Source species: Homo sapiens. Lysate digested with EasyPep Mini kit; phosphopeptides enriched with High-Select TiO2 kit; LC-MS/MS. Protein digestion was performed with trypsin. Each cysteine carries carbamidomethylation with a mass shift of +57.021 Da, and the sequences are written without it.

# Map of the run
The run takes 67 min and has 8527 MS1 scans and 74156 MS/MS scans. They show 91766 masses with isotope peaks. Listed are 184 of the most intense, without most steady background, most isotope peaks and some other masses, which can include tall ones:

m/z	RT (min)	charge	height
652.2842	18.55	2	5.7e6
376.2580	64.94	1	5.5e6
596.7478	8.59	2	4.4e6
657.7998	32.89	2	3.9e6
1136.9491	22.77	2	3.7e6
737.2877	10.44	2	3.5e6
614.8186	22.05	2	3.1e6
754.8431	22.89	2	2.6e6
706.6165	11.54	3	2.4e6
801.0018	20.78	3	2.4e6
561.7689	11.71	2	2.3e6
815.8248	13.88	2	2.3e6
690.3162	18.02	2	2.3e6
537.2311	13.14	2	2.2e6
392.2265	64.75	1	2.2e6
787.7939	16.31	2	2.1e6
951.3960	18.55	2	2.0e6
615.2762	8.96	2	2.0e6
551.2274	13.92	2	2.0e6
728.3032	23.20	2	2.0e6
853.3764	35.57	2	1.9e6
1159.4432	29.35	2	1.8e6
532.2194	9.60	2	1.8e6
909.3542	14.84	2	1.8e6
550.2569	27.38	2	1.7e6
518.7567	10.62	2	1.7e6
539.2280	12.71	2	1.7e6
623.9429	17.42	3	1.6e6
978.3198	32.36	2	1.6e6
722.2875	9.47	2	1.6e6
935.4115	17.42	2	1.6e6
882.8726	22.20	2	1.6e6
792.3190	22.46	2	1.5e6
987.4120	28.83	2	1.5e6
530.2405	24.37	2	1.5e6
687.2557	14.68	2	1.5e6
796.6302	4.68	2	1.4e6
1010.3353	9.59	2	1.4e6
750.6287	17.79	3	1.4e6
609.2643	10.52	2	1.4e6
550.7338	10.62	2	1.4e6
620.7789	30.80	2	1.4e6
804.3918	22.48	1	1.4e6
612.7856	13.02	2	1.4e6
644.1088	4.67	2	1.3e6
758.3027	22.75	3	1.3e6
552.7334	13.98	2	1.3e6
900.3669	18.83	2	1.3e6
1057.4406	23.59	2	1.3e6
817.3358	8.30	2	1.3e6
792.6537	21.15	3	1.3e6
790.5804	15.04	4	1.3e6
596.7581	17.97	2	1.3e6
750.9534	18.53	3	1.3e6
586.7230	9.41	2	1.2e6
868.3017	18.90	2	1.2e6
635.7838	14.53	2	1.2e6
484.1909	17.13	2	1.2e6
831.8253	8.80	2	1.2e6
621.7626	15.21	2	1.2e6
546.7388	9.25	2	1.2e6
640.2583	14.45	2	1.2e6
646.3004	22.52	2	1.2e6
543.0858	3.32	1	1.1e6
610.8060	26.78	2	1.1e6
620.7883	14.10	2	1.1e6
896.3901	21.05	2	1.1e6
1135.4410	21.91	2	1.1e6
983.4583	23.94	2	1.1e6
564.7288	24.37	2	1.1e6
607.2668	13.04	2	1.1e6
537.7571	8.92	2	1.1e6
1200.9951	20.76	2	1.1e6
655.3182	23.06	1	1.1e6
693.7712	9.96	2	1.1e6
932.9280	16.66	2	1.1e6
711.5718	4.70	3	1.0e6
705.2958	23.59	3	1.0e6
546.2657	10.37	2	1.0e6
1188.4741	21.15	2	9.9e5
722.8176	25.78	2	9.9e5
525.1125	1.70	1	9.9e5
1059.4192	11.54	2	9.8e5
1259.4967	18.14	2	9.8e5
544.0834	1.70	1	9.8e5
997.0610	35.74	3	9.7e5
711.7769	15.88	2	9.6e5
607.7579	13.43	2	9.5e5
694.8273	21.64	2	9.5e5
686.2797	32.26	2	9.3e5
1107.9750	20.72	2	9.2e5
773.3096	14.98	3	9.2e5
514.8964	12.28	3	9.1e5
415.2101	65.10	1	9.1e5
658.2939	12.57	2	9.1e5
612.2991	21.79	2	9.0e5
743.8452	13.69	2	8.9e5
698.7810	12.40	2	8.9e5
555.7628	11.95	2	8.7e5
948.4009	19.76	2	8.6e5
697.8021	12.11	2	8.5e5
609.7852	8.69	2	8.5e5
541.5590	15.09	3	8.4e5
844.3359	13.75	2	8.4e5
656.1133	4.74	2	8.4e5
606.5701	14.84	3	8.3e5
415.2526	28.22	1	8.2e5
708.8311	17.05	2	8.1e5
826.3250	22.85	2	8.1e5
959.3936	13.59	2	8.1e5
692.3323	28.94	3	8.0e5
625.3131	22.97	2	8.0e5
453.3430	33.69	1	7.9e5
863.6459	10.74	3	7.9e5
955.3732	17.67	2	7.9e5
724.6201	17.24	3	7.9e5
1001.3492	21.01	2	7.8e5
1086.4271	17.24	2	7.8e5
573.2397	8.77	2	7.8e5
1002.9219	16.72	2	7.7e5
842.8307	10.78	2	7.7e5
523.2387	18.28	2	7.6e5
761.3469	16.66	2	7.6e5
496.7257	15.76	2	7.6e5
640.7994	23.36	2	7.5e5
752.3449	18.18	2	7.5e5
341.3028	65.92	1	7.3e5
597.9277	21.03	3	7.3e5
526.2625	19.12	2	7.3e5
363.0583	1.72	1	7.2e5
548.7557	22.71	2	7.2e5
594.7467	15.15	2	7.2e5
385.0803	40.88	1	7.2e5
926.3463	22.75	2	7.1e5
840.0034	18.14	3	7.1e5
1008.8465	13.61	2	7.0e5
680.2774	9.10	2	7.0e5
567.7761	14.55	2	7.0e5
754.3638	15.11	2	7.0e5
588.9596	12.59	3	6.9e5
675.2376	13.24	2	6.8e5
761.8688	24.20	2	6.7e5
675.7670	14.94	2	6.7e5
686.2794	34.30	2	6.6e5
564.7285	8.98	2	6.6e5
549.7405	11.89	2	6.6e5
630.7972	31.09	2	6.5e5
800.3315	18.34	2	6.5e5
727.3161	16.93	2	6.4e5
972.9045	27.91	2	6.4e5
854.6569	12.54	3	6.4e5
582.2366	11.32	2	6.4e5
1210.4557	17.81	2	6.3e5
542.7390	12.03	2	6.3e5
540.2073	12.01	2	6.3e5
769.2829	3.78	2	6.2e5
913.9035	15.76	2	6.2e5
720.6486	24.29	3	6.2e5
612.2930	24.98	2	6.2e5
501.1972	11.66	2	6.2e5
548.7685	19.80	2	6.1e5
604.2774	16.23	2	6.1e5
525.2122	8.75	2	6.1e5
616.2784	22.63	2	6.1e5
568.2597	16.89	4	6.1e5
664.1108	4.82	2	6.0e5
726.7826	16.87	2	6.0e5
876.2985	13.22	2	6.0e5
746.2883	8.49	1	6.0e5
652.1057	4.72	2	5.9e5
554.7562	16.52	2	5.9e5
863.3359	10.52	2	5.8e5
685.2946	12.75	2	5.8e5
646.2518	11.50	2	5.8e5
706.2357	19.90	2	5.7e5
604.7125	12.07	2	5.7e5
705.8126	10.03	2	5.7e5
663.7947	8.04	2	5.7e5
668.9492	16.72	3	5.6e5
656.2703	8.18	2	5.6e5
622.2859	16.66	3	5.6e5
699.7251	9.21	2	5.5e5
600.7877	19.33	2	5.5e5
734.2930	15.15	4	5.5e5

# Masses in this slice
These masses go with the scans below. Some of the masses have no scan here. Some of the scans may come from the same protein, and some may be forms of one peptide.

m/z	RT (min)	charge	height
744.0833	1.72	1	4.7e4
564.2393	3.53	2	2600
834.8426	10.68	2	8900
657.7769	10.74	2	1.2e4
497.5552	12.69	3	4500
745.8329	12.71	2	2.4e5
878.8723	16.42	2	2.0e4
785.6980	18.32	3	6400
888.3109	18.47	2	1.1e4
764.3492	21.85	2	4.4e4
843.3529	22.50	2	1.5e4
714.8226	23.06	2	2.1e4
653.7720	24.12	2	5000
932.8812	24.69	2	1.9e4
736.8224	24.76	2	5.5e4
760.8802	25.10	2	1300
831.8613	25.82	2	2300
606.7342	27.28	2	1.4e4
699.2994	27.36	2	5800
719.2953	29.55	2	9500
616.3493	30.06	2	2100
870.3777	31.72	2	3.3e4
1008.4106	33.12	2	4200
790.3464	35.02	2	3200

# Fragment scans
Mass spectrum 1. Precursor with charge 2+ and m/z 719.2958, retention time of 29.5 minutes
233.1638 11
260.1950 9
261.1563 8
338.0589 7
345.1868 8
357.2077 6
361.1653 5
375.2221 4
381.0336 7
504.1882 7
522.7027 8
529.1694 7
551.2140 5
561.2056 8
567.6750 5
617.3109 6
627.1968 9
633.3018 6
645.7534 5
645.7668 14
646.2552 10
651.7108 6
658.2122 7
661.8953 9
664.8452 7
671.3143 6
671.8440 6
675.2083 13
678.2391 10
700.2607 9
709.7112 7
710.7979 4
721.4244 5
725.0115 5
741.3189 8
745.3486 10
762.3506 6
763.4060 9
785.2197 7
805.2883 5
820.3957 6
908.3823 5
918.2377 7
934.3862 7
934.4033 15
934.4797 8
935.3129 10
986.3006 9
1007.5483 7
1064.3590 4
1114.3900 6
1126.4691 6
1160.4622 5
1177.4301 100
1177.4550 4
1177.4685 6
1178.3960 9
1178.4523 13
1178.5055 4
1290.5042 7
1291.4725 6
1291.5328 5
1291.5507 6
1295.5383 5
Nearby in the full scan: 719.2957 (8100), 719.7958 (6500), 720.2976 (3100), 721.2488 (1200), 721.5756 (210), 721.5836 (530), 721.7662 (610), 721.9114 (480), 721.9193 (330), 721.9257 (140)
What each peak is: 260.1950 [y2], 375.2221 [y3], 633.3018 [y5], 762.3506 [y6], 934.4033 [y8], 1177.4301 [y9], 1290.5042 [y10], 645.7668 [y10²⁺], 261.1563 [b2], 504.1882 [b3], 561.2056 [b4], 805.2883 [b6], 1178.3960 [b9], 1291.4725 [b10], 357.2077 [y3-H2O], 233.1638 [a2], 529.1694 [int(LY(ph)GD)]
Peptide matches:
1. FLY(ph)GDEEEDLK (confidence 0.99)
From: Zinc finger protein 318 (ZNF318, Q5VUA4)

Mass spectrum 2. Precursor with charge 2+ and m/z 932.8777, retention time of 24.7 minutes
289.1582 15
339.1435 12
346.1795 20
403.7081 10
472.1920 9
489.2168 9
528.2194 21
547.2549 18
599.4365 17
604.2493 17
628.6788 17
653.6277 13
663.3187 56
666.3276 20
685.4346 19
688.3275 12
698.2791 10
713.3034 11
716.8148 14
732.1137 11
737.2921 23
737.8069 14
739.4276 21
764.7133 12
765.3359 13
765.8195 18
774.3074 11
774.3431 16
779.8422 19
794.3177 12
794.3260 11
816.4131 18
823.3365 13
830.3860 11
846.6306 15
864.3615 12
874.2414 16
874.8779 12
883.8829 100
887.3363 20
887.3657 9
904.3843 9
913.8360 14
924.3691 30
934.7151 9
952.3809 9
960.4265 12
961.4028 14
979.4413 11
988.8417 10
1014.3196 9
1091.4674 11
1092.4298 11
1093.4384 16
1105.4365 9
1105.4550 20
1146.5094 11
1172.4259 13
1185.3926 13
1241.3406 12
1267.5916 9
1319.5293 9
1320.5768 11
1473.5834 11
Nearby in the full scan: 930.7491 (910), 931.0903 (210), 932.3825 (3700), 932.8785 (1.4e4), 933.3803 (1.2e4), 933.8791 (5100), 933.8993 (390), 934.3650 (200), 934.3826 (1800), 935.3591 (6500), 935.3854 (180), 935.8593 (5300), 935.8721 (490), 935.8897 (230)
What each peak is: 289.1582 [y3], 346.1795 [y4], 663.3187 [y7], 887.3363 [y9], 1319.5293 [y14], 1473.5834 [y16], 737.2921 [y16²⁺], 765.8195 [y17²⁺], 794.3177 [y18²⁺], 489.2168 [b6], 774.3074 [b10], 716.8148 [y17-H3PO4²⁺], 528.2194 [b7-H2O], 1185.3926 [b14-NH3], 883.8829 [precursor-H3PO4²⁺], 924.3691 [precursor-NH3²⁺]
Peptide matches:
1. GYGGGPGGGNFGGS(ph)PGYGGGR (confidence 0.99)
From: Heterogeneous nuclear ribonucleoproteins A2/B1 (HNRNPA2B1, P22626)

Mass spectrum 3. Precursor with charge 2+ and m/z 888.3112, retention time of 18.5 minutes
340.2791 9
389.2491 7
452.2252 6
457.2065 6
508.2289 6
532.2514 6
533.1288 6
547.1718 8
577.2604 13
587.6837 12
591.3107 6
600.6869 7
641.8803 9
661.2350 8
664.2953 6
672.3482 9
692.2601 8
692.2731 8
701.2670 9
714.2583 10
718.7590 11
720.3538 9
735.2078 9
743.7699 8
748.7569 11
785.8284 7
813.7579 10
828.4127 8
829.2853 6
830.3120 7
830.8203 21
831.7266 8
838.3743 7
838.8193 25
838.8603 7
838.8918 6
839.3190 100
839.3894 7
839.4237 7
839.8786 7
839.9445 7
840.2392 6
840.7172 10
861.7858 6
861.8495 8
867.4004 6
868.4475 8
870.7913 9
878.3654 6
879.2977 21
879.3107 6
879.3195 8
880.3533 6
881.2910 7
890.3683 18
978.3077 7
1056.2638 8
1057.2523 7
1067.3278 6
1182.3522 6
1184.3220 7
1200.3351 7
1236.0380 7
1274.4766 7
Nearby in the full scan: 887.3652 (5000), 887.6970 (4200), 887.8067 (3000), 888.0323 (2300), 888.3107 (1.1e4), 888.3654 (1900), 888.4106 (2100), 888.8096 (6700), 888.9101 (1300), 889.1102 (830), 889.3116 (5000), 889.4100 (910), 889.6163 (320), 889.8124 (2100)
What each peak is: 547.1718 [b4], 839.3190 [precursor-H3PO4²⁺], 879.3107 [precursor-H2O²⁺]
Peptide matches:
1. T(ph)M(ox)FAQVES(ph)DDEEAK (confidence 0.60)
From: WD repeat-containing protein 70 (WDR70, Q9NW82), if the peptide is right

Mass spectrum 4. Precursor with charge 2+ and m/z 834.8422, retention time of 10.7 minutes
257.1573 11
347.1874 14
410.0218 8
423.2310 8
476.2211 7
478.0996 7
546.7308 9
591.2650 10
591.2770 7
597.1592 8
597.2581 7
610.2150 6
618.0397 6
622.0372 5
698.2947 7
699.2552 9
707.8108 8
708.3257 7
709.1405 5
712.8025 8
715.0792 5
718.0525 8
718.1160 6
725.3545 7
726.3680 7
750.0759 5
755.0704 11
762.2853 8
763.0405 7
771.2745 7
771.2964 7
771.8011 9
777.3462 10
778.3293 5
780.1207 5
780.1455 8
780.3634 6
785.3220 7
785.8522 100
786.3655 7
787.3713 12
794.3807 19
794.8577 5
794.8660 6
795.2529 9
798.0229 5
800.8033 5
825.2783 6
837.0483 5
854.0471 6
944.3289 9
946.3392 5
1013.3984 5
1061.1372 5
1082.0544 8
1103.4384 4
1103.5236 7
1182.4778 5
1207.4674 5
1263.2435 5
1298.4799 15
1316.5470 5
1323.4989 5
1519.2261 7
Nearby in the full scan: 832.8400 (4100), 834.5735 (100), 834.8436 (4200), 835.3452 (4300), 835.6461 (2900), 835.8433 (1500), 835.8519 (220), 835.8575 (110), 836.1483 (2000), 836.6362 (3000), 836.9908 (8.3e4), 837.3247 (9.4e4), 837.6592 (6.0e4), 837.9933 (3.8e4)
What each peak is: 347.1874 [y3], 591.2650 [y5], 944.3289 [y8], 1298.4799 [y11], 257.1573 [b2], 725.3545 [b6], 1207.4674 [b10], 1103.4384 [y10-H3PO4], 762.2853 [y13-NH3²⁺], 708.3257 [b6-NH3], 794.3807 [b7-H3PO4], 712.8025 [b13-H3PO4²⁺], 785.8522 [precursor-H3PO4²⁺]
Peptide matches:
1. KQNPEQS(ph)ADEDAEK (confidence 0.99)
From: Eukaryotic translation initiation factor 3 subunit C-like protein (EIF3CL, B5ME19) (or a close relative)

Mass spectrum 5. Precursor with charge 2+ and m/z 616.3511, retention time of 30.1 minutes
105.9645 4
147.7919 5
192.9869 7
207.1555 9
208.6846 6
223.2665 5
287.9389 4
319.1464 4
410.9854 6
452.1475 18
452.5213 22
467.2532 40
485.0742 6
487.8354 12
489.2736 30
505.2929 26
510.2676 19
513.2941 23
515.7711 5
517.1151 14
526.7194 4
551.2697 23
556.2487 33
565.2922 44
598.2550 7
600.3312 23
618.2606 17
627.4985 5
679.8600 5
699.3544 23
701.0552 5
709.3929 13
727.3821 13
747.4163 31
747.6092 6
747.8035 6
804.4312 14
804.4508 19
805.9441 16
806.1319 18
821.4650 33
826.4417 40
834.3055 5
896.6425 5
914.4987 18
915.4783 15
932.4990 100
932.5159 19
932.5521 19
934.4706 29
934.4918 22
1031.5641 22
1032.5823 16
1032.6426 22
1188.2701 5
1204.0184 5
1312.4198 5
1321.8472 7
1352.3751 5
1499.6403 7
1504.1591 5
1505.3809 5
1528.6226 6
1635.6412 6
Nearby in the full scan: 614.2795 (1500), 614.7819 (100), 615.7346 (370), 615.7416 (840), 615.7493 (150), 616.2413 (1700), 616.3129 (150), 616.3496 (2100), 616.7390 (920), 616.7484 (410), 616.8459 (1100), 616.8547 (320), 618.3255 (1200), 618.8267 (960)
What each peak is: 505.2929 [y5], 747.4163 [y7], 804.4508 [y8], 932.4990 [y9], 1031.5641 [y10], 727.3821 [b7], 914.4987 [y9-H2O], 915.4783 [y9-NH3], 467.2532 [b5-H2O], 709.3929 [b7-H2O]
Peptide matches:
1. SLVQGELVTASK (confidence 0.90)
From: Alpha-adducin (ADD1, P35611)

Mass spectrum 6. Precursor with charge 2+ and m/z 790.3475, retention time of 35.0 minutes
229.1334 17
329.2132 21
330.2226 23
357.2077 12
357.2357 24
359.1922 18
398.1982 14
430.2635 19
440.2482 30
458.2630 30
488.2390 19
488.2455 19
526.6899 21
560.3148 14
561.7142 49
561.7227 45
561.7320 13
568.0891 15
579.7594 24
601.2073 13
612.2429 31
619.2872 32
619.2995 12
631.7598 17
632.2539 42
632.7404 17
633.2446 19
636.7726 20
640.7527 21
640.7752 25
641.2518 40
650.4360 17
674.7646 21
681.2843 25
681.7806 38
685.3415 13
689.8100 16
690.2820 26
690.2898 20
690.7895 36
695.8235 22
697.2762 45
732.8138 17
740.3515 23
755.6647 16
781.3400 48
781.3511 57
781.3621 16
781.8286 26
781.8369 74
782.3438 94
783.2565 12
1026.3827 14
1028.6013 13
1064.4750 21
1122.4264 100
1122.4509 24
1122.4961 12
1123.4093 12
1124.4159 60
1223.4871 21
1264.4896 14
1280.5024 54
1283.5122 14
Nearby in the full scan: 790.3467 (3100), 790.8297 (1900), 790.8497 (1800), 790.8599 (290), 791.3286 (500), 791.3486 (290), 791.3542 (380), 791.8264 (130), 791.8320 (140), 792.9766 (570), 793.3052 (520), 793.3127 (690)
What each peak is: 488.2455 [y4], 619.2872 [y5], 782.3438 [y6], 1122.4264 [y8], 561.7227 [y8²⁺], 1223.4871 [y9], 612.2429 [y9²⁺], 1280.5024 [y10], 640.7527 [y10²⁺], 690.2898 [y11²⁺], 357.2077 [b4], 458.2630 [b5], 631.7598 [y10-H2O²⁺], 681.2843 [y11-H2O²⁺], 681.7806 [y11-NH3²⁺], 440.2482 [b5-H2O], 430.2635 [a5], 781.3400 [precursor-H2O²⁺], 781.8369 [precursor-NH3²⁺]
Peptide matches:
1. SLVGTPY(ph)YMSPER (confidence 0.98)
From: Serine/threonine-protein kinase Nek7 (NEK7, Q8TDX7) (or a close relative)

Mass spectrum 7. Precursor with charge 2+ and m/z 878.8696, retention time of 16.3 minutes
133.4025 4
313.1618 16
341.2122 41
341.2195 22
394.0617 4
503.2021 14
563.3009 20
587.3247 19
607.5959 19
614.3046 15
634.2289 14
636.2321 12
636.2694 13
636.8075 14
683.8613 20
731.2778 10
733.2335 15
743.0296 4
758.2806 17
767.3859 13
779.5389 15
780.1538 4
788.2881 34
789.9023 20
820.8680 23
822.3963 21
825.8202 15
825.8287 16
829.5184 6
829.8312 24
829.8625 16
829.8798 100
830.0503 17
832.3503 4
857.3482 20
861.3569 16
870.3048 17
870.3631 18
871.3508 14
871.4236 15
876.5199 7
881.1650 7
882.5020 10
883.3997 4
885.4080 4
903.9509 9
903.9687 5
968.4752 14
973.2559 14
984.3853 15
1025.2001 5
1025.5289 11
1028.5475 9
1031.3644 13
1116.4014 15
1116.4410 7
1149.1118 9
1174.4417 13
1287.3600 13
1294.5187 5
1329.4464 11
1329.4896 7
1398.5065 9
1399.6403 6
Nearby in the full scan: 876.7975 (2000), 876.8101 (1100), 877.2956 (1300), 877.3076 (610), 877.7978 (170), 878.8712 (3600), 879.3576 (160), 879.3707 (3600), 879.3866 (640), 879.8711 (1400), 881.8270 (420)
What each peak is: 341.2195 [y3], 1025.5289 [y11], 1329.4896 [b13], 313.1618 [b3-H3PO4], 634.2289 [b6-H3PO4], 731.2778 [b7-H3PO4], 1398.5065 [b14-H2O], 829.8798 [precursor-H3PO4²⁺], 870.3631 [precursor-NH3²⁺]
Peptide matches:
1. SRS(ph)PGS(ph)PVGEGTGSPPK (confidence 0.60)
2. S(ph)RSPGS(ph)PVGEGTGSPPK (confidence 0.30)
From: Alpha-adducin (ADD1, P35611)

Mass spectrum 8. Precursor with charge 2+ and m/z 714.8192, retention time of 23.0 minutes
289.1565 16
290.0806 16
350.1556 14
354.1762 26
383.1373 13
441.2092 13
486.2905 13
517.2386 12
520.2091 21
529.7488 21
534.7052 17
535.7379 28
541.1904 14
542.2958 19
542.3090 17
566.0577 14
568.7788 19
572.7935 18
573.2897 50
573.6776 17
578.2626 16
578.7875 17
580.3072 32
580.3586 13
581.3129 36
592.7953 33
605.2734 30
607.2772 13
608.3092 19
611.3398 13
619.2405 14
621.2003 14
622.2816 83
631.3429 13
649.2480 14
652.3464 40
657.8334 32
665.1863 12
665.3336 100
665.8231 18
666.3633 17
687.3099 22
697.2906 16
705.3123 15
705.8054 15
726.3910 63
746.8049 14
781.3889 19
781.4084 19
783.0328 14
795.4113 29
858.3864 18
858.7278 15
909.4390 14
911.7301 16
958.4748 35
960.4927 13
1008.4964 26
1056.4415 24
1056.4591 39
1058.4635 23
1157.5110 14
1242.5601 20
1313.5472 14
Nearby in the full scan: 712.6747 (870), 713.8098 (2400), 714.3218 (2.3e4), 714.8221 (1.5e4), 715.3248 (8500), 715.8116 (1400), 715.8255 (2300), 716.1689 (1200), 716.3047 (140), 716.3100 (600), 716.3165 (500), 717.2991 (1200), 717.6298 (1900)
What each peak is: 289.1565 [y2], 542.3090 [y5], 726.3910 [y7], 1056.4591 [y9], 578.2626 [y10²⁺], 1242.5601 [y11], 795.4113 [y8-H3PO4], 958.4748 [y9-H3PO4], 520.2091 [y9-NH3²⁺], 572.7935 [y11-H3PO4²⁺], 608.3092 [y12-H3PO4²⁺], 354.1762 [b4-H2O], 517.2386 [b5-H2O], 665.3336 [precursor-H3PO4²⁺], 705.3123 [precursor-H2O²⁺], 705.8054 [precursor-NH3²⁺], 573.2897 [y11-H3PO4²⁺ isotope]
Peptide matches:
1. NASVYS(ph)PSGPVNR as its M+1 isotope (confidence 0.90)
From: E3 ubiquitin-protein ligase Topors (TOPORS, Q9NS56)

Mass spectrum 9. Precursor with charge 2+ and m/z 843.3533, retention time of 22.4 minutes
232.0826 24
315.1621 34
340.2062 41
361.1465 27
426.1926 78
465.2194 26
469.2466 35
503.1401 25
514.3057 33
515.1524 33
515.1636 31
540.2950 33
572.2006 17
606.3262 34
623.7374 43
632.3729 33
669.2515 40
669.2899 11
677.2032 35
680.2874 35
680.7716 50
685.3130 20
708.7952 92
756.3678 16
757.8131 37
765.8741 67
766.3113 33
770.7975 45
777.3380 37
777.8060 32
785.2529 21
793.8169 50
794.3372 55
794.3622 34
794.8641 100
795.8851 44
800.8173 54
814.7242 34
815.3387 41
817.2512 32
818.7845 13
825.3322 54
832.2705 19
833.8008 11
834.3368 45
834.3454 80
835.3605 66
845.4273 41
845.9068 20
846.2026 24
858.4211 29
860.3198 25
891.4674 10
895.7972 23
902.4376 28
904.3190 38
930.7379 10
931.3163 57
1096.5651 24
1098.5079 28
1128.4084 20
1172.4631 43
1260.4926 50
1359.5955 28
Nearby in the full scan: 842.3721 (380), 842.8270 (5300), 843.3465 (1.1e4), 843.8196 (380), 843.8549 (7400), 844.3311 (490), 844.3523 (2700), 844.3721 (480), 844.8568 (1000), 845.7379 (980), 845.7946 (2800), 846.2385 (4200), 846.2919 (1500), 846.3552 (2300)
What each peak is: 469.2466 [y4], 540.2950 [y5], 835.3605 [y7], 1260.4926 [y10], 1359.5955 [y11], 680.2874 [y11²⁺], 708.7952 [y12²⁺], 766.3113 [y13²⁺], 426.1926 [b5], 315.1621 [y3-NH3], 757.8131 [y13-NH3²⁺], 834.3368 [b8-NH3], 1128.4084 [b10-H2O], 669.2515 [b12-NH3²⁺], 794.3622 [precursor-H3PO4²⁺], 834.3454 [precursor-H2O²⁺]
Peptide matches:
1. GPN(deam)GVYDFS(ph)QAHNAK (confidence 0.35)
From: Melanoma-associated antigen D1 (MAGED1, Q9Y5V3), if the peptide is right

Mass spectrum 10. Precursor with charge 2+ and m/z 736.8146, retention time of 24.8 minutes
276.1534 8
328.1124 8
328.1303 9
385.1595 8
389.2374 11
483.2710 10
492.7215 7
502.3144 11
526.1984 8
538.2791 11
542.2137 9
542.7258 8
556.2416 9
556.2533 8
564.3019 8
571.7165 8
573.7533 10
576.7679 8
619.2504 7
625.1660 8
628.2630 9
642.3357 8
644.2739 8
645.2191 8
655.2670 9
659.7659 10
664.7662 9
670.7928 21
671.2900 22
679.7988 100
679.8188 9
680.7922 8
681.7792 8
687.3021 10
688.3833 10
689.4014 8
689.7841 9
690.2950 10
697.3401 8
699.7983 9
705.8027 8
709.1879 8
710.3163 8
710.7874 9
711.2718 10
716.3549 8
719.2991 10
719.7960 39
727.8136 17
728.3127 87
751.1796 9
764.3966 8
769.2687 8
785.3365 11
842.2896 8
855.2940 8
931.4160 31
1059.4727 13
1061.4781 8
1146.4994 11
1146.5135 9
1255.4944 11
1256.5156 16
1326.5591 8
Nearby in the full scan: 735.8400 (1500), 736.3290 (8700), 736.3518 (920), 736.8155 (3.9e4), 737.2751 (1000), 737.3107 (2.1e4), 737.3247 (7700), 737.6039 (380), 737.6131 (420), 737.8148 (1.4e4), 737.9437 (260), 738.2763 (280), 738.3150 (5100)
What each peak is: 276.1534 [y2], 389.2374 [y3], 502.3144 [y4], 688.3833 [y6], 931.4160 [y7], 1059.4727 [y8], 1146.5135 [y9], 573.7533 [y9²⁺], 679.7988 [y11²⁺], 542.2137 [b5], 670.7928 [y11-H2O²⁺], 671.2900 [y11-NH3²⁺], 727.8136 [precursor-H2O²⁺], 728.3127 [precursor-NH3²⁺]
Peptide matches:
1. NPDSQY(ph)GELIEK (confidence 0.99)
From: UMP-CMP kinase (CMPK1, P30085)

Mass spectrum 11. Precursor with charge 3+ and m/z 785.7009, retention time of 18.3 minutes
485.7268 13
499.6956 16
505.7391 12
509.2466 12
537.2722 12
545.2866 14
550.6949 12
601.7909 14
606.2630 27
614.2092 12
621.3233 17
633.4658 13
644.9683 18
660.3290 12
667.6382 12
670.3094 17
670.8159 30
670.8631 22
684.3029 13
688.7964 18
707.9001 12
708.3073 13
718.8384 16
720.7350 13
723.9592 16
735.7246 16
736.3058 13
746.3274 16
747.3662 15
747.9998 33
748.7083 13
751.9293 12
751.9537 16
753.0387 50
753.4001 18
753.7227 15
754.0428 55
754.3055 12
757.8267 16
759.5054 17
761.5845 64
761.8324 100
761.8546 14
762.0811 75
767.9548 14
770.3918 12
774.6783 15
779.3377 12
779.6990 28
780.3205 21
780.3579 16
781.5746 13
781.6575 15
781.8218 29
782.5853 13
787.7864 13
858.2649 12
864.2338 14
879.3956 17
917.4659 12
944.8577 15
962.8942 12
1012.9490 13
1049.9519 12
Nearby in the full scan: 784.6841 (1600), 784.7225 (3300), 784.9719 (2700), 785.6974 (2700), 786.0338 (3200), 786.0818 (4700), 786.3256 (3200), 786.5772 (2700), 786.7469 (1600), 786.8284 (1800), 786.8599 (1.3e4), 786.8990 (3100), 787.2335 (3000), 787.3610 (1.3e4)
What each peak is: 606.2630 [b10²⁺], 670.3094 [b11²⁺], 718.8384 [b12²⁺], 1012.9490 [b17²⁺], 499.6956 [b8-NH3²⁺], 621.3233 [b11-H3PO4²⁺], 753.0387 [precursor-H3PO4³⁺], 779.6990 [precursor-H2O³⁺]
Peptide matches:
1. TRS(ph)PKS(ph)PTPVKPTEPCTPSK (confidence 0.20)
2. TRSPKS(ph)PT(ph)PVKPTEPCTPSK (confidence 0.20)
3. TRS(ph)PKSPT(ph)PVKPTEPCTPSK (confidence 0.10)
From: BCL-6 corepressor-like protein 1 (BCORL1, Q5H9F3), if the peptide is right

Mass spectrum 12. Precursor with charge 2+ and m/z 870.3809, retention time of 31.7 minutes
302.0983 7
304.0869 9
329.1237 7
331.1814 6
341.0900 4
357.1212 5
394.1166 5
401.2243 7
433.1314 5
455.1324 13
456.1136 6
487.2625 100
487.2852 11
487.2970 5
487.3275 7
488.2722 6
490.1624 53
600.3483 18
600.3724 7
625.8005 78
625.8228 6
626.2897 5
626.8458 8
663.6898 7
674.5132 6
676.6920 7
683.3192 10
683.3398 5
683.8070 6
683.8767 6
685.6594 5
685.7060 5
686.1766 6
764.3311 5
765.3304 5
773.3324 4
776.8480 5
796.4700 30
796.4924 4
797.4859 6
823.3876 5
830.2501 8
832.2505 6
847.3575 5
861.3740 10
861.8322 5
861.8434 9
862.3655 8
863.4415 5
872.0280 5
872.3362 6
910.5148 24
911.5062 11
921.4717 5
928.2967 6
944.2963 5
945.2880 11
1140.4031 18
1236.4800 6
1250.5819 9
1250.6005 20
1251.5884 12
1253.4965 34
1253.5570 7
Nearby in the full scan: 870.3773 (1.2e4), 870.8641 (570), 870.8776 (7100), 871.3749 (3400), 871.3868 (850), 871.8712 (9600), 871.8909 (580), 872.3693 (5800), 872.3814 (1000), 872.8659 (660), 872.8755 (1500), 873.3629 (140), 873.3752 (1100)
What each peak is: 487.2625 [y4], 600.3483 [y5], 796.4700 [y7], 910.5148 [y8], 1250.6005 [y10], 625.8005 [y10²⁺], 683.3192 [y11²⁺], 490.1624 [b5], 830.2501 [b7], 944.2963 [b8], 1140.4031 [b10], 1253.4965 [b11], 357.1212 [b4-H2O], 1236.4800 [b11-NH3], 861.3740 [precursor-H2O²⁺], 302.0983 [int(DAD)], 341.0900 [int(PY(ph))], 455.1324 [int(PY(ph)N)]
Peptide matches:
1. GMDADPY(ph)NPVLPTNR (confidence 0.90)
From: RNA polymerase II-associated protein 3 (RPAP3, Q9H6T3)

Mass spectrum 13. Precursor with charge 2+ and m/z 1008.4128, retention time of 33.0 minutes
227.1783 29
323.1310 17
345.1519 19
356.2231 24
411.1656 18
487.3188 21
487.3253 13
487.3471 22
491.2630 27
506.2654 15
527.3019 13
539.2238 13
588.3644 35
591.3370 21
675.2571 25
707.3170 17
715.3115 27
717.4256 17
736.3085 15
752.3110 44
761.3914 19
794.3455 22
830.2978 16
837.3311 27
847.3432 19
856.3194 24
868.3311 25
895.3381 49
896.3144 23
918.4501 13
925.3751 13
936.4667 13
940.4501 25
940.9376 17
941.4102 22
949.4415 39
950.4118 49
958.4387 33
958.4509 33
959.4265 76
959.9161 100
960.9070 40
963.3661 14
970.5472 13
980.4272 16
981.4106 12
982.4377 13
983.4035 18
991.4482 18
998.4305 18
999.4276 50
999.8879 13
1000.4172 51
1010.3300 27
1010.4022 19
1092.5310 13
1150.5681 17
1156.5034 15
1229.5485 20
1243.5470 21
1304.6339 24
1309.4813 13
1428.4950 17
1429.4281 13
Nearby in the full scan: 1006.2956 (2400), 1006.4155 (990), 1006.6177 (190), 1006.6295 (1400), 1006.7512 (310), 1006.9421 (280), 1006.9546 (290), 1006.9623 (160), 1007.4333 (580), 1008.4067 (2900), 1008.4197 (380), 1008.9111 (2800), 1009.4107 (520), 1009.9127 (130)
What each peak is: 487.3253 [y4], 717.4256 [y6], 1229.5485 [y10], 895.3381 [y14²⁺], 227.1783 [b2], 856.3194 [b7-H2O], 959.4265 [precursor-H3PO4²⁺], 999.4276 [precursor-H2O²⁺]
Peptide matches:
1. IIYDS(ph)DSES(ph)EETLQVK (confidence 0.25)
2. IIYDS(ph)DS(ph)ESEETLQVK (confidence 0.25)
3. IIYDSDS(ph)ES(ph)EETLQVK (confidence 0.20)
4. IIY(ph)DSDSES(ph)EETLQVK (confidence 0.10)
From: Replication factor C subunit 1 (RFC1, P35251), if the peptide is right

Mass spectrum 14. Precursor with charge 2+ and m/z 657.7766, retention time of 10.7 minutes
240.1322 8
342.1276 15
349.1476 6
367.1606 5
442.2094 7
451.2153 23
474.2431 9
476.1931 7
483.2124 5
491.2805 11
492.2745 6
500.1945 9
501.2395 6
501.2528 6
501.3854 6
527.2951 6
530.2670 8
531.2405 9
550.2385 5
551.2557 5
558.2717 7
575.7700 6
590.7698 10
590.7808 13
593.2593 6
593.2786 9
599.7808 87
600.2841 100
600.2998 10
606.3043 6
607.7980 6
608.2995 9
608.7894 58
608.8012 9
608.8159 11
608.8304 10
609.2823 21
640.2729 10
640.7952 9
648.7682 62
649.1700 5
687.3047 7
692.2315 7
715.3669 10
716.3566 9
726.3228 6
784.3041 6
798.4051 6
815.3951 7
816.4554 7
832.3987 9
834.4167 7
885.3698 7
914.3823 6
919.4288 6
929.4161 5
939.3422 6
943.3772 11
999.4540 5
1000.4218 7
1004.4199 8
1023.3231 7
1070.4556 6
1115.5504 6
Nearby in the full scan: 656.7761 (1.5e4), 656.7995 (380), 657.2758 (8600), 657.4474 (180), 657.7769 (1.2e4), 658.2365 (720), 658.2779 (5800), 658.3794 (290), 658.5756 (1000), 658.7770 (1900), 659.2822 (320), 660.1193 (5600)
What each peak is: 491.2805 [y4], 606.3043 [y5], 832.3987 [y7], 593.2593 [y10²⁺], 451.2153 [y8-H3PO4²⁺], 1070.4556 [b10-H3PO4], 608.7894 [precursor-H3PO4²⁺], 648.7682 [precursor-H2O²⁺], 342.1276 [int(PED)]
Peptide matches:
1. ESVS(ph)PEDSEKK (confidence 0.90)
2. ES(ph)VSPEDSEKK (confidence 0.05)
From: Replication factor C subunit 1 (RFC1, P35251)

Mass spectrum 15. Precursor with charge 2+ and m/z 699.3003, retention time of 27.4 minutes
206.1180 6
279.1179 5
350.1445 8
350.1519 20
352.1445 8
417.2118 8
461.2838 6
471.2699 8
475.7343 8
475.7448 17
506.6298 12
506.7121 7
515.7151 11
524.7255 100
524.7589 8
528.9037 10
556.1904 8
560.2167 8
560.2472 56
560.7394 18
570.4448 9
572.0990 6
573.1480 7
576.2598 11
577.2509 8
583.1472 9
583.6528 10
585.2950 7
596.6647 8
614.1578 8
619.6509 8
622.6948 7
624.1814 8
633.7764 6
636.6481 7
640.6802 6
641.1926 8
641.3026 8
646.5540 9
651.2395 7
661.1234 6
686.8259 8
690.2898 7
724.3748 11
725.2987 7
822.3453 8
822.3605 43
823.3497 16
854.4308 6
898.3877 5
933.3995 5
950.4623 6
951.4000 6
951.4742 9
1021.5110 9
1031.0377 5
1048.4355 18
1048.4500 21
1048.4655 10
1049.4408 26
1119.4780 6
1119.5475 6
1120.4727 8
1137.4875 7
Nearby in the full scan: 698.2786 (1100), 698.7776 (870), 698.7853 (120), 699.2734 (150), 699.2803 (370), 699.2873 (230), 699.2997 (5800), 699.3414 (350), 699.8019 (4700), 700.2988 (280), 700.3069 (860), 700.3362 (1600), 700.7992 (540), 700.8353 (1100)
What each peak is: 471.2699 [y5], 725.2987 [y7], 822.3453 [y8], 951.4000 [y9], 1048.4500 [y10], 524.7255 [y10²⁺], 1119.4780 [y11], 560.2472 [y11²⁺], 633.7764 [y12²⁺], 279.1179 [b2], 350.1519 [b3], 576.2598 [b5], 724.3748 [y8-H3PO4], 933.3995 [y9-H2O], 950.4623 [y10-H3PO4], 475.7343 [y10-H3PO4²⁺], 515.7151 [y10-H2O²⁺], 1021.5110 [y11-H3PO4], 690.2898 [precursor-H2O²⁺], 1120.4727 [y11 isotope]
Peptide matches:
1. MFAPEPSS(ph)PGAAR (confidence 0.75)
2. MFAPEPS(ph)SPGAAR (confidence 0.20)
From: GTP-binding protein 1 (GTPBP1, O00178)

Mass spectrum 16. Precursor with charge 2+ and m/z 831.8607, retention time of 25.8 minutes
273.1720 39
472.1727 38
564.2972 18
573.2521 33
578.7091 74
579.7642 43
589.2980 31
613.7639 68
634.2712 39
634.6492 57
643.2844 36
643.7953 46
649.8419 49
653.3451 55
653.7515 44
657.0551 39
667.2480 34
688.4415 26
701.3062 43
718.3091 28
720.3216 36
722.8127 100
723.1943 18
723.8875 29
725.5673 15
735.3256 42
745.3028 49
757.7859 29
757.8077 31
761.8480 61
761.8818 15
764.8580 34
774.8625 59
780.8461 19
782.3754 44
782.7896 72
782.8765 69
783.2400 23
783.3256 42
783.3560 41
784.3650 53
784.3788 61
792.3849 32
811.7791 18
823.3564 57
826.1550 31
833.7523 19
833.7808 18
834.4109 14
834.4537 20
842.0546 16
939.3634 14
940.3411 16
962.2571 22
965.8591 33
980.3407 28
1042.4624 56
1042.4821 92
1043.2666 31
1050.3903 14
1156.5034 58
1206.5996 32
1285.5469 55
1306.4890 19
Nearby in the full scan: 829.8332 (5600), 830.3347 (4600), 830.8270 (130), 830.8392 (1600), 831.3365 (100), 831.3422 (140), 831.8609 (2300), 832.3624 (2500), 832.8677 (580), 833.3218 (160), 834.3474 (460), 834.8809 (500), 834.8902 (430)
What each peak is: 589.2980 [y4], 1042.4624 [y7], 1156.5034 [y8], 1285.5469 [y9], 643.2844 [y9²⁺], 718.3091 [b6], 634.2712 [y9-H2O²⁺], 782.8765 [precursor-H3PO4²⁺]
Peptide matches:
1. YVDENPLY(ph)EERR (confidence 0.90)
From: Zinc finger protein 318 (ZNF318, Q5VUA4)

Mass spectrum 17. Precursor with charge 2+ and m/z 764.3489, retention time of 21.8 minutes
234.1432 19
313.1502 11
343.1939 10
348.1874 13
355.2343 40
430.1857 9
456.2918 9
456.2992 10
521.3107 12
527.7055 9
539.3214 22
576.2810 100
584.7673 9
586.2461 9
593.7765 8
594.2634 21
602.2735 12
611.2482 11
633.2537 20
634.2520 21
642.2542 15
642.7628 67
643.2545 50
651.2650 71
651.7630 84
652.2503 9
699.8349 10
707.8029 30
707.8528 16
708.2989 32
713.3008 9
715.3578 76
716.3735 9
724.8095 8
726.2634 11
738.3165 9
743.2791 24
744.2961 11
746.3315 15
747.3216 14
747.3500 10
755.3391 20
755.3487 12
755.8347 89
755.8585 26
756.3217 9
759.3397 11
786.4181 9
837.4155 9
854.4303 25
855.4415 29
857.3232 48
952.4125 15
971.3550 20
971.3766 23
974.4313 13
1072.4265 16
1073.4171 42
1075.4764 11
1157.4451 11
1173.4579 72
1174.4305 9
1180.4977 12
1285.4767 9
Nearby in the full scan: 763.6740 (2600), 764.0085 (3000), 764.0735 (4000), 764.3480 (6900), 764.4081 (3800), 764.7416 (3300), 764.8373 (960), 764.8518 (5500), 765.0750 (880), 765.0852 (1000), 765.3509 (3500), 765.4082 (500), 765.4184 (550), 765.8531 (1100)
What each peak is: 234.1432 [y2], 348.1874 [y3], 576.2810 [y5], 743.2791 [y6], 857.3232 [y7], 971.3550 [y8], 1072.4265 [y9], 1173.4579 [y10], 651.2650 [y11²⁺], 707.8029 [y12²⁺], 355.2343 [b3], 952.4125 [b8], 1180.4977 [b10], 759.3397 [y7-H3PO4], 974.4313 [y9-H3PO4], 527.7055 [y9-H2O²⁺], 1075.4764 [y10-H3PO4], 602.2735 [y11-H3PO4²⁺], 642.2542 [y11-H2O²⁺], 539.3214 [b5-H2O], 854.4303 [b8-H3PO4], 715.3578 [precursor-H3PO4²⁺], 755.3391 [precursor-H2O²⁺], 755.8347 [precursor-NH3²⁺], 651.7630 [y11²⁺ isotope], 708.2989 [y12²⁺ isotope]
Peptide matches:
1. LLQTTNNS(ph)PMNSK (confidence 0.99)
From: GTP-binding protein 1 (GTPBP1, O00178)

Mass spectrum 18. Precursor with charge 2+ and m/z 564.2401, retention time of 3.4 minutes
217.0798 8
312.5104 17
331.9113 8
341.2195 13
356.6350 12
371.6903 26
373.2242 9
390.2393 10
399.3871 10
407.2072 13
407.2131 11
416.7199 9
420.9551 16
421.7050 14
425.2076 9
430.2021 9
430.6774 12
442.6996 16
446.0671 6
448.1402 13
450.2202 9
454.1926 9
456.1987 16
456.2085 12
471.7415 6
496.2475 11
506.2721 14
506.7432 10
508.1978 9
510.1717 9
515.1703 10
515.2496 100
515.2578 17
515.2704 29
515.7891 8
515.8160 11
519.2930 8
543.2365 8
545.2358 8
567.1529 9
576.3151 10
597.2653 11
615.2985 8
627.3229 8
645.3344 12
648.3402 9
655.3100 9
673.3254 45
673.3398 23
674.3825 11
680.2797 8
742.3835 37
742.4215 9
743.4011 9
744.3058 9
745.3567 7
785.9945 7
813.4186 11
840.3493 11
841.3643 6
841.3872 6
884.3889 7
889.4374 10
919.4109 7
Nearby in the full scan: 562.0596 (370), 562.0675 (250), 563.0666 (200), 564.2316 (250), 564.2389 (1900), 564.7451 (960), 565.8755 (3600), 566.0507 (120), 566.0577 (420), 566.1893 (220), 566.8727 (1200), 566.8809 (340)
What each peak is: 390.2393 [y3], 519.2930 [y4], 576.3151 [y5], 840.3493 [y7], 456.1987 [y8²⁺], 217.0798 [b2], 373.2242 [y3-NH3], 645.3344 [y6-H3PO4], 742.3835 [y7-H3PO4], 371.6903 [y7-H3PO4²⁺], 813.4186 [y8-H3PO4], 407.2131 [y8-H3PO4²⁺], 471.7415 [y9-H3PO4²⁺], 454.1926 [b5-H3PO4], 515.2496 [precursor-H3PO4²⁺], 430.2021 [int(GESR)]
Peptide matches:
1. SEAPS(ph)GESRK (confidence 0.95)
From: Eukaryotic translation initiation factor 3 subunit C-like protein (EIF3CL, B5ME19) (or a close relative)

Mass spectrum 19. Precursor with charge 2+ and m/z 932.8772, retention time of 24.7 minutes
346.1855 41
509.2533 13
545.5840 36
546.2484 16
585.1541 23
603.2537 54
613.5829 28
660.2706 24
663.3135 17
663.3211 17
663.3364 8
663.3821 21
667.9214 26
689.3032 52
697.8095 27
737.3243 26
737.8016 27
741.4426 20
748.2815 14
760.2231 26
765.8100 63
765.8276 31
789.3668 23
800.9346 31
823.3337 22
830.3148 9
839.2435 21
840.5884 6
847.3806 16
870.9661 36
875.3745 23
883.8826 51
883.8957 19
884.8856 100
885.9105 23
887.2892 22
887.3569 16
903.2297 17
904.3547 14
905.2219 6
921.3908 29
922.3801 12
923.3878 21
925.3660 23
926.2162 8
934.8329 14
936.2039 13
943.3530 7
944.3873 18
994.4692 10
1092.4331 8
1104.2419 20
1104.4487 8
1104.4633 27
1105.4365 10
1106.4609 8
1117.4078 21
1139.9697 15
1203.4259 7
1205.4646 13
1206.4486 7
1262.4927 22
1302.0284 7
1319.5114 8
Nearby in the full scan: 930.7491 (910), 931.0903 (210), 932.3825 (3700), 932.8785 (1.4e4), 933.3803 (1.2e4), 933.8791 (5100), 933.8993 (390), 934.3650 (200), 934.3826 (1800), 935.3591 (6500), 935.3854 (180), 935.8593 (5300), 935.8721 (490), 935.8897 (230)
Same precursor as scan 2 and at about the same time. Recurring here: scan 2's y4, y7, y9, y14 and y17²⁺.
What each peak is: 346.1855 [y4], 509.2533 [y5], 663.3211 [y7], 830.3148 [y8], 887.3569 [y9], 1205.4646 [y12], 1262.4927 [y13], 1319.5114 [y14], 765.8100 [y17²⁺], 904.3547 [y20²⁺], 603.2537 [b8], 660.2706 [b9], 921.3908 [b11], 789.3668 [y9-H3PO4], 1104.4487 [b14-H3PO4], 883.8826 [precursor-H3PO4²⁺]
Peptide matches:
1. GYGGGPGGGNFGGS(ph)PGYGGGR (confidence 0.99)
From: Heterogeneous nuclear ribonucleoproteins A2/B1 (HNRNPA2B1, P22626)

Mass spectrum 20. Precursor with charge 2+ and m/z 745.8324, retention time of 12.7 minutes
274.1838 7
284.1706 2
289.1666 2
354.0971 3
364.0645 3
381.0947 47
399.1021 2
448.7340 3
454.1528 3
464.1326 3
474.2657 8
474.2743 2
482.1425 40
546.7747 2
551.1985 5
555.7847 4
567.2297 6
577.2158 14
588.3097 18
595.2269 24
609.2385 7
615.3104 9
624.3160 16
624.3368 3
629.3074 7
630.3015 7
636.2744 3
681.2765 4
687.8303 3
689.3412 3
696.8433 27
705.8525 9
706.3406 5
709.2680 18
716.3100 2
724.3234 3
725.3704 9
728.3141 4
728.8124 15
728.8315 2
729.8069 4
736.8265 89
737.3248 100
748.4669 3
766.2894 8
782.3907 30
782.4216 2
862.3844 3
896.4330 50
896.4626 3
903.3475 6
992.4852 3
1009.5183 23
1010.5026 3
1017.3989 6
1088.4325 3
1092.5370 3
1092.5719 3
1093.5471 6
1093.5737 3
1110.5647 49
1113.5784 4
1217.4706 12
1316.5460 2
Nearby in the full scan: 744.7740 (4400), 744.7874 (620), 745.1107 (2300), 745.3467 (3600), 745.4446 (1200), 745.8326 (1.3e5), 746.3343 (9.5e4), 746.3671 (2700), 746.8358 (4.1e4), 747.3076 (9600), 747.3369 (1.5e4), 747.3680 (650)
What each peak is: 274.1838 [y2], 474.2657 [y4], 588.3097 [y5], 725.3704 [y6], 782.3907 [y7], 896.4330 [y8], 1009.5183 [y9], 1110.5647 [y10], 555.7847 [y10²⁺], 624.3160 [y11²⁺], 381.0947 [b2], 482.1425 [b3], 595.2269 [b4], 709.2680 [b5], 766.2894 [b6], 903.3475 [b7], 1017.3989 [b8], 1088.4325 [b9], 1217.4706 [b10], 609.2385 [b10²⁺], 1316.5460 [b11], 992.4852 [y9-NH3], 1093.5471 [y10-NH3], 546.7747 [y10-H2O²⁺], 615.3104 [y11-H2O²⁺], 464.1326 [b3-H2O], 577.2158 [b4-H2O], 454.1528 [a3], 567.2297 [a4], 681.2765 [a5], 696.8433 [precursor-H3PO4²⁺], 736.8265 [precursor-H2O²⁺], 737.3248 [precursor-NH3²⁺]
Peptide matches:
1. Y(ph)HTINGHNAEVR (confidence 0.99)
From: Heterogeneous nuclear ribonucleoproteins A2/B1 (HNRNPA2B1, P22626)

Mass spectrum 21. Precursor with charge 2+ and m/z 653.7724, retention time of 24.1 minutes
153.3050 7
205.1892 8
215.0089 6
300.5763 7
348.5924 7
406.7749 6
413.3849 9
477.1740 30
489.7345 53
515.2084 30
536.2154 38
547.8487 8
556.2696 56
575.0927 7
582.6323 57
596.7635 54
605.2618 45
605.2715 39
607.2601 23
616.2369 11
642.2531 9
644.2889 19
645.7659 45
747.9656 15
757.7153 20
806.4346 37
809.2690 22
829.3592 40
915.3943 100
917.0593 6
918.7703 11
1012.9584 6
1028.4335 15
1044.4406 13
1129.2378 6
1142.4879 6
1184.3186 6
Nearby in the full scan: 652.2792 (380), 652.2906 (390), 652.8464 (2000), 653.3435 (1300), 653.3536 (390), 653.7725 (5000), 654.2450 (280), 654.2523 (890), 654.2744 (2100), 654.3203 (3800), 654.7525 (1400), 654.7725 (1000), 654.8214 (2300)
What each peak is: 477.1740 [y3], 915.3943 [y7], 1044.4406 [y8], 616.2369 [b5]
Peptide matches:
1. DFESHITSY(ph)K (confidence 0.90)
From: Eukaryotic translation initiation factor 3 subunit C-like protein (EIF3CL, B5ME19) (or a close relative)

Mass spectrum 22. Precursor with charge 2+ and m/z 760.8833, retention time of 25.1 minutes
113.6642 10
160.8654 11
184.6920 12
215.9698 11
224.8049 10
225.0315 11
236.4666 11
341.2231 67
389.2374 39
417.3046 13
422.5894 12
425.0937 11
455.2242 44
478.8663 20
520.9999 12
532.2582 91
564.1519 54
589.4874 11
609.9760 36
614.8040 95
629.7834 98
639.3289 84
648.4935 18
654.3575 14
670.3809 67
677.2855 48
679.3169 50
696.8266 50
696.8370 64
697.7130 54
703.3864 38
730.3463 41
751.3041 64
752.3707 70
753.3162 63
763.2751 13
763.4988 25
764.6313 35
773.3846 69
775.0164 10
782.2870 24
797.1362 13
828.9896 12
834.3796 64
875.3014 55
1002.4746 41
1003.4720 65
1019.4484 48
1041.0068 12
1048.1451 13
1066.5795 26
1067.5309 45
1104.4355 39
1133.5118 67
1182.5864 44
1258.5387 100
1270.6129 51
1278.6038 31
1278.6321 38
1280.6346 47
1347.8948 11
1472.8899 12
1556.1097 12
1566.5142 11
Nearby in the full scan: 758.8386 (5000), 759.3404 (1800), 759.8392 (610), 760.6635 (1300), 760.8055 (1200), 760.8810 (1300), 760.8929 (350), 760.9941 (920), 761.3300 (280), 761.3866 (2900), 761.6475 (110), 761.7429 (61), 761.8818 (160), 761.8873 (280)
What each peak is: 389.2374 [y3], 1278.6321 [y11], 696.8370 [y12²⁺], 455.2242 [b4], 1019.4484 [b9], 670.3809 [y6-H2O], 614.8040 [b11-NH3²⁺], 679.3169 [b12-NH3²⁺], 752.3707 [precursor-NH3²⁺]
Peptide matches:
1. KNPDSQYGELIEK (confidence 0.90)
From: UMP-CMP kinase (CMPK1, P30085)

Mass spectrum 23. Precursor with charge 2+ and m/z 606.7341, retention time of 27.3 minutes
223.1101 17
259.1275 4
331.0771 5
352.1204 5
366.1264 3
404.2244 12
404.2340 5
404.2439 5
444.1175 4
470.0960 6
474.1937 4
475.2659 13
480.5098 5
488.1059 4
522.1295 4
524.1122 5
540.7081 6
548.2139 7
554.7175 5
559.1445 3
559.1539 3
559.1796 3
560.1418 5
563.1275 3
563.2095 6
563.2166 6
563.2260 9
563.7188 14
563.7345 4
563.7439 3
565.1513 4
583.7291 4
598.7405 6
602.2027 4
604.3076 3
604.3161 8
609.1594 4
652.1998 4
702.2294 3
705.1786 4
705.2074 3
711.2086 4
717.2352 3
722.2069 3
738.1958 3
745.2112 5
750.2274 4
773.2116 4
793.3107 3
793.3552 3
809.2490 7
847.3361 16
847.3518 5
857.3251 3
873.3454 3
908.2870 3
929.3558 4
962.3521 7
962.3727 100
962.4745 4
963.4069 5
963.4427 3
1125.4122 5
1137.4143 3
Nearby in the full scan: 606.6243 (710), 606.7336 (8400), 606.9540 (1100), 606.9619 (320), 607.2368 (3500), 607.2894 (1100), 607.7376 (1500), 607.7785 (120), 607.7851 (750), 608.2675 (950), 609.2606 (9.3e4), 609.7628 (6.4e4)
What each peak is: 404.2340 [y3], 475.2659 [y4], 604.3076 [y5], 847.3361 [y6], 962.3727 [y7], 1125.4122 [y8], 563.2166 [y8²⁺], 366.1264 [b3], 609.1594 [b4], 738.1958 [b5], 809.2490 [b6], 223.1101 [a2], 444.1175 [int(Y(ph)EA)], 470.0960 [int(DY(ph)E-H2O)], 488.1059 [int(DY(ph)E)], 522.1295 [int(YDY(ph))], 559.1445 [int(DY(ph)EA)]
Peptide matches:
1. SYDY(ph)EAWAK (confidence 0.99)
From: RNA polymerase II-associated protein 3 (RPAP3, Q9H6T3)

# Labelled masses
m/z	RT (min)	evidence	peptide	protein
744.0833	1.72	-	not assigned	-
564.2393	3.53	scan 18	SEAPS(ph)GESRK	EIF3CL (or a close relative)
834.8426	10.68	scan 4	KQNPEQS(ph)ADEDAEK	EIF3CL (or a close relative)
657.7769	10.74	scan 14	ESVS(ph)PEDSEKK (site uncertain)	RFC1
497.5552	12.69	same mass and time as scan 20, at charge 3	Y(ph)HTINGHNAEVR	HNRNPA2B1
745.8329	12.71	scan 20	Y(ph)HTINGHNAEVR	HNRNPA2B1
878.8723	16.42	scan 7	SRS(ph)PGS(ph)PVGEGTGSPPK (site uncertain)	ADD1
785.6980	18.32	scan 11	TRS(ph)PKS(ph)PTPVKPTEPCTPSK (only a guess)	BCORL1, if the peptide is right
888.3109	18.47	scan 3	T(ph)M(ox)FAQVES(ph)DDEEAK (uncertain)	WDR70, if the peptide is right
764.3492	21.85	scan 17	LLQTTNNS(ph)PMNSK	GTPBP1
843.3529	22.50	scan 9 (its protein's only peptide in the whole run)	GPN(deam)GVYDFS(ph)QAHNAK (only a guess)	MAGED1, if the peptide is right (rests on one peptide)
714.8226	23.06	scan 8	NASVYS(ph)PSGPVNR as its M+1 isotope	TOPORS
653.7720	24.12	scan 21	DFESHITSY(ph)K	EIF3CL (or a close relative)
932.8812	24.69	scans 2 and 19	GYGGGPGGGNFGGS(ph)PGYGGGR	HNRNPA2B1
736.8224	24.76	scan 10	NPDSQY(ph)GELIEK	CMPK1
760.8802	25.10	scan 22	KNPDSQYGELIEK	CMPK1
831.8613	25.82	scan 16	YVDENPLY(ph)EERR	ZNF318
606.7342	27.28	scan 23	SYDY(ph)EAWAK	RPAP3
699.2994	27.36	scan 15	MFAPEPSS(ph)PGAAR (site uncertain)	GTPBP1
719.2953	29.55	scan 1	FLY(ph)GDEEEDLK	ZNF318
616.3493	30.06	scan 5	SLVQGELVTASK	ADD1
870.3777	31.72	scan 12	GMDADPY(ph)NPVLPTNR	RPAP3
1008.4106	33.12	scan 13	IIYDS(ph)DSES(ph)EETLQVK (only a guess)	RFC1, if the peptide is right
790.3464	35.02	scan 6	SLVGTPY(ph)YMSPER	NEK7 (or a close relative)

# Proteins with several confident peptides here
- Scans 1 and 16: 2 peptides of Zinc finger protein 318 (ZNF318, Q5VUA4). These scans cover residues 537-547 and 1167-1178 of its 2279 residues.
- Scans 2, 19 and 20: 2 peptides of Heterogeneous nuclear ribonucleoproteins A2/B1 (HNRNPA2B1, P22626). These scans cover residues 174-185 and 246-266 of its 353 residues.
- Scans 4, 18 and 21: 3 peptides of Eukaryotic translation initiation factor 3 subunit C-like protein (EIF3CL, B5ME19). These scans cover residues 151-173 and 201-210 of its 914 residues. Each could also come from a close relative.
- Scans 5 and 7: 2 peptides of Alpha-adducin (ADD1, P35611). These scans cover residues 353-369 and 532-543 of its 737 residues.
- Scans 10 and 22: 2 peptides of UMP-CMP kinase (CMPK1, P30085). These scans cover residues 43-55 of its 196 residues.
- Scans 12 and 23: 2 peptides of RNA polymerase II-associated protein 3 (RPAP3, Q9H6T3). These scans cover residues 87-95 and 159-173 of its 665 residues.
- Scans 15 and 17: 2 peptides of GTP-binding protein 1 (GTPBP1, O00178). These scans cover residues 18-30 and 573-585 of its 669 residues.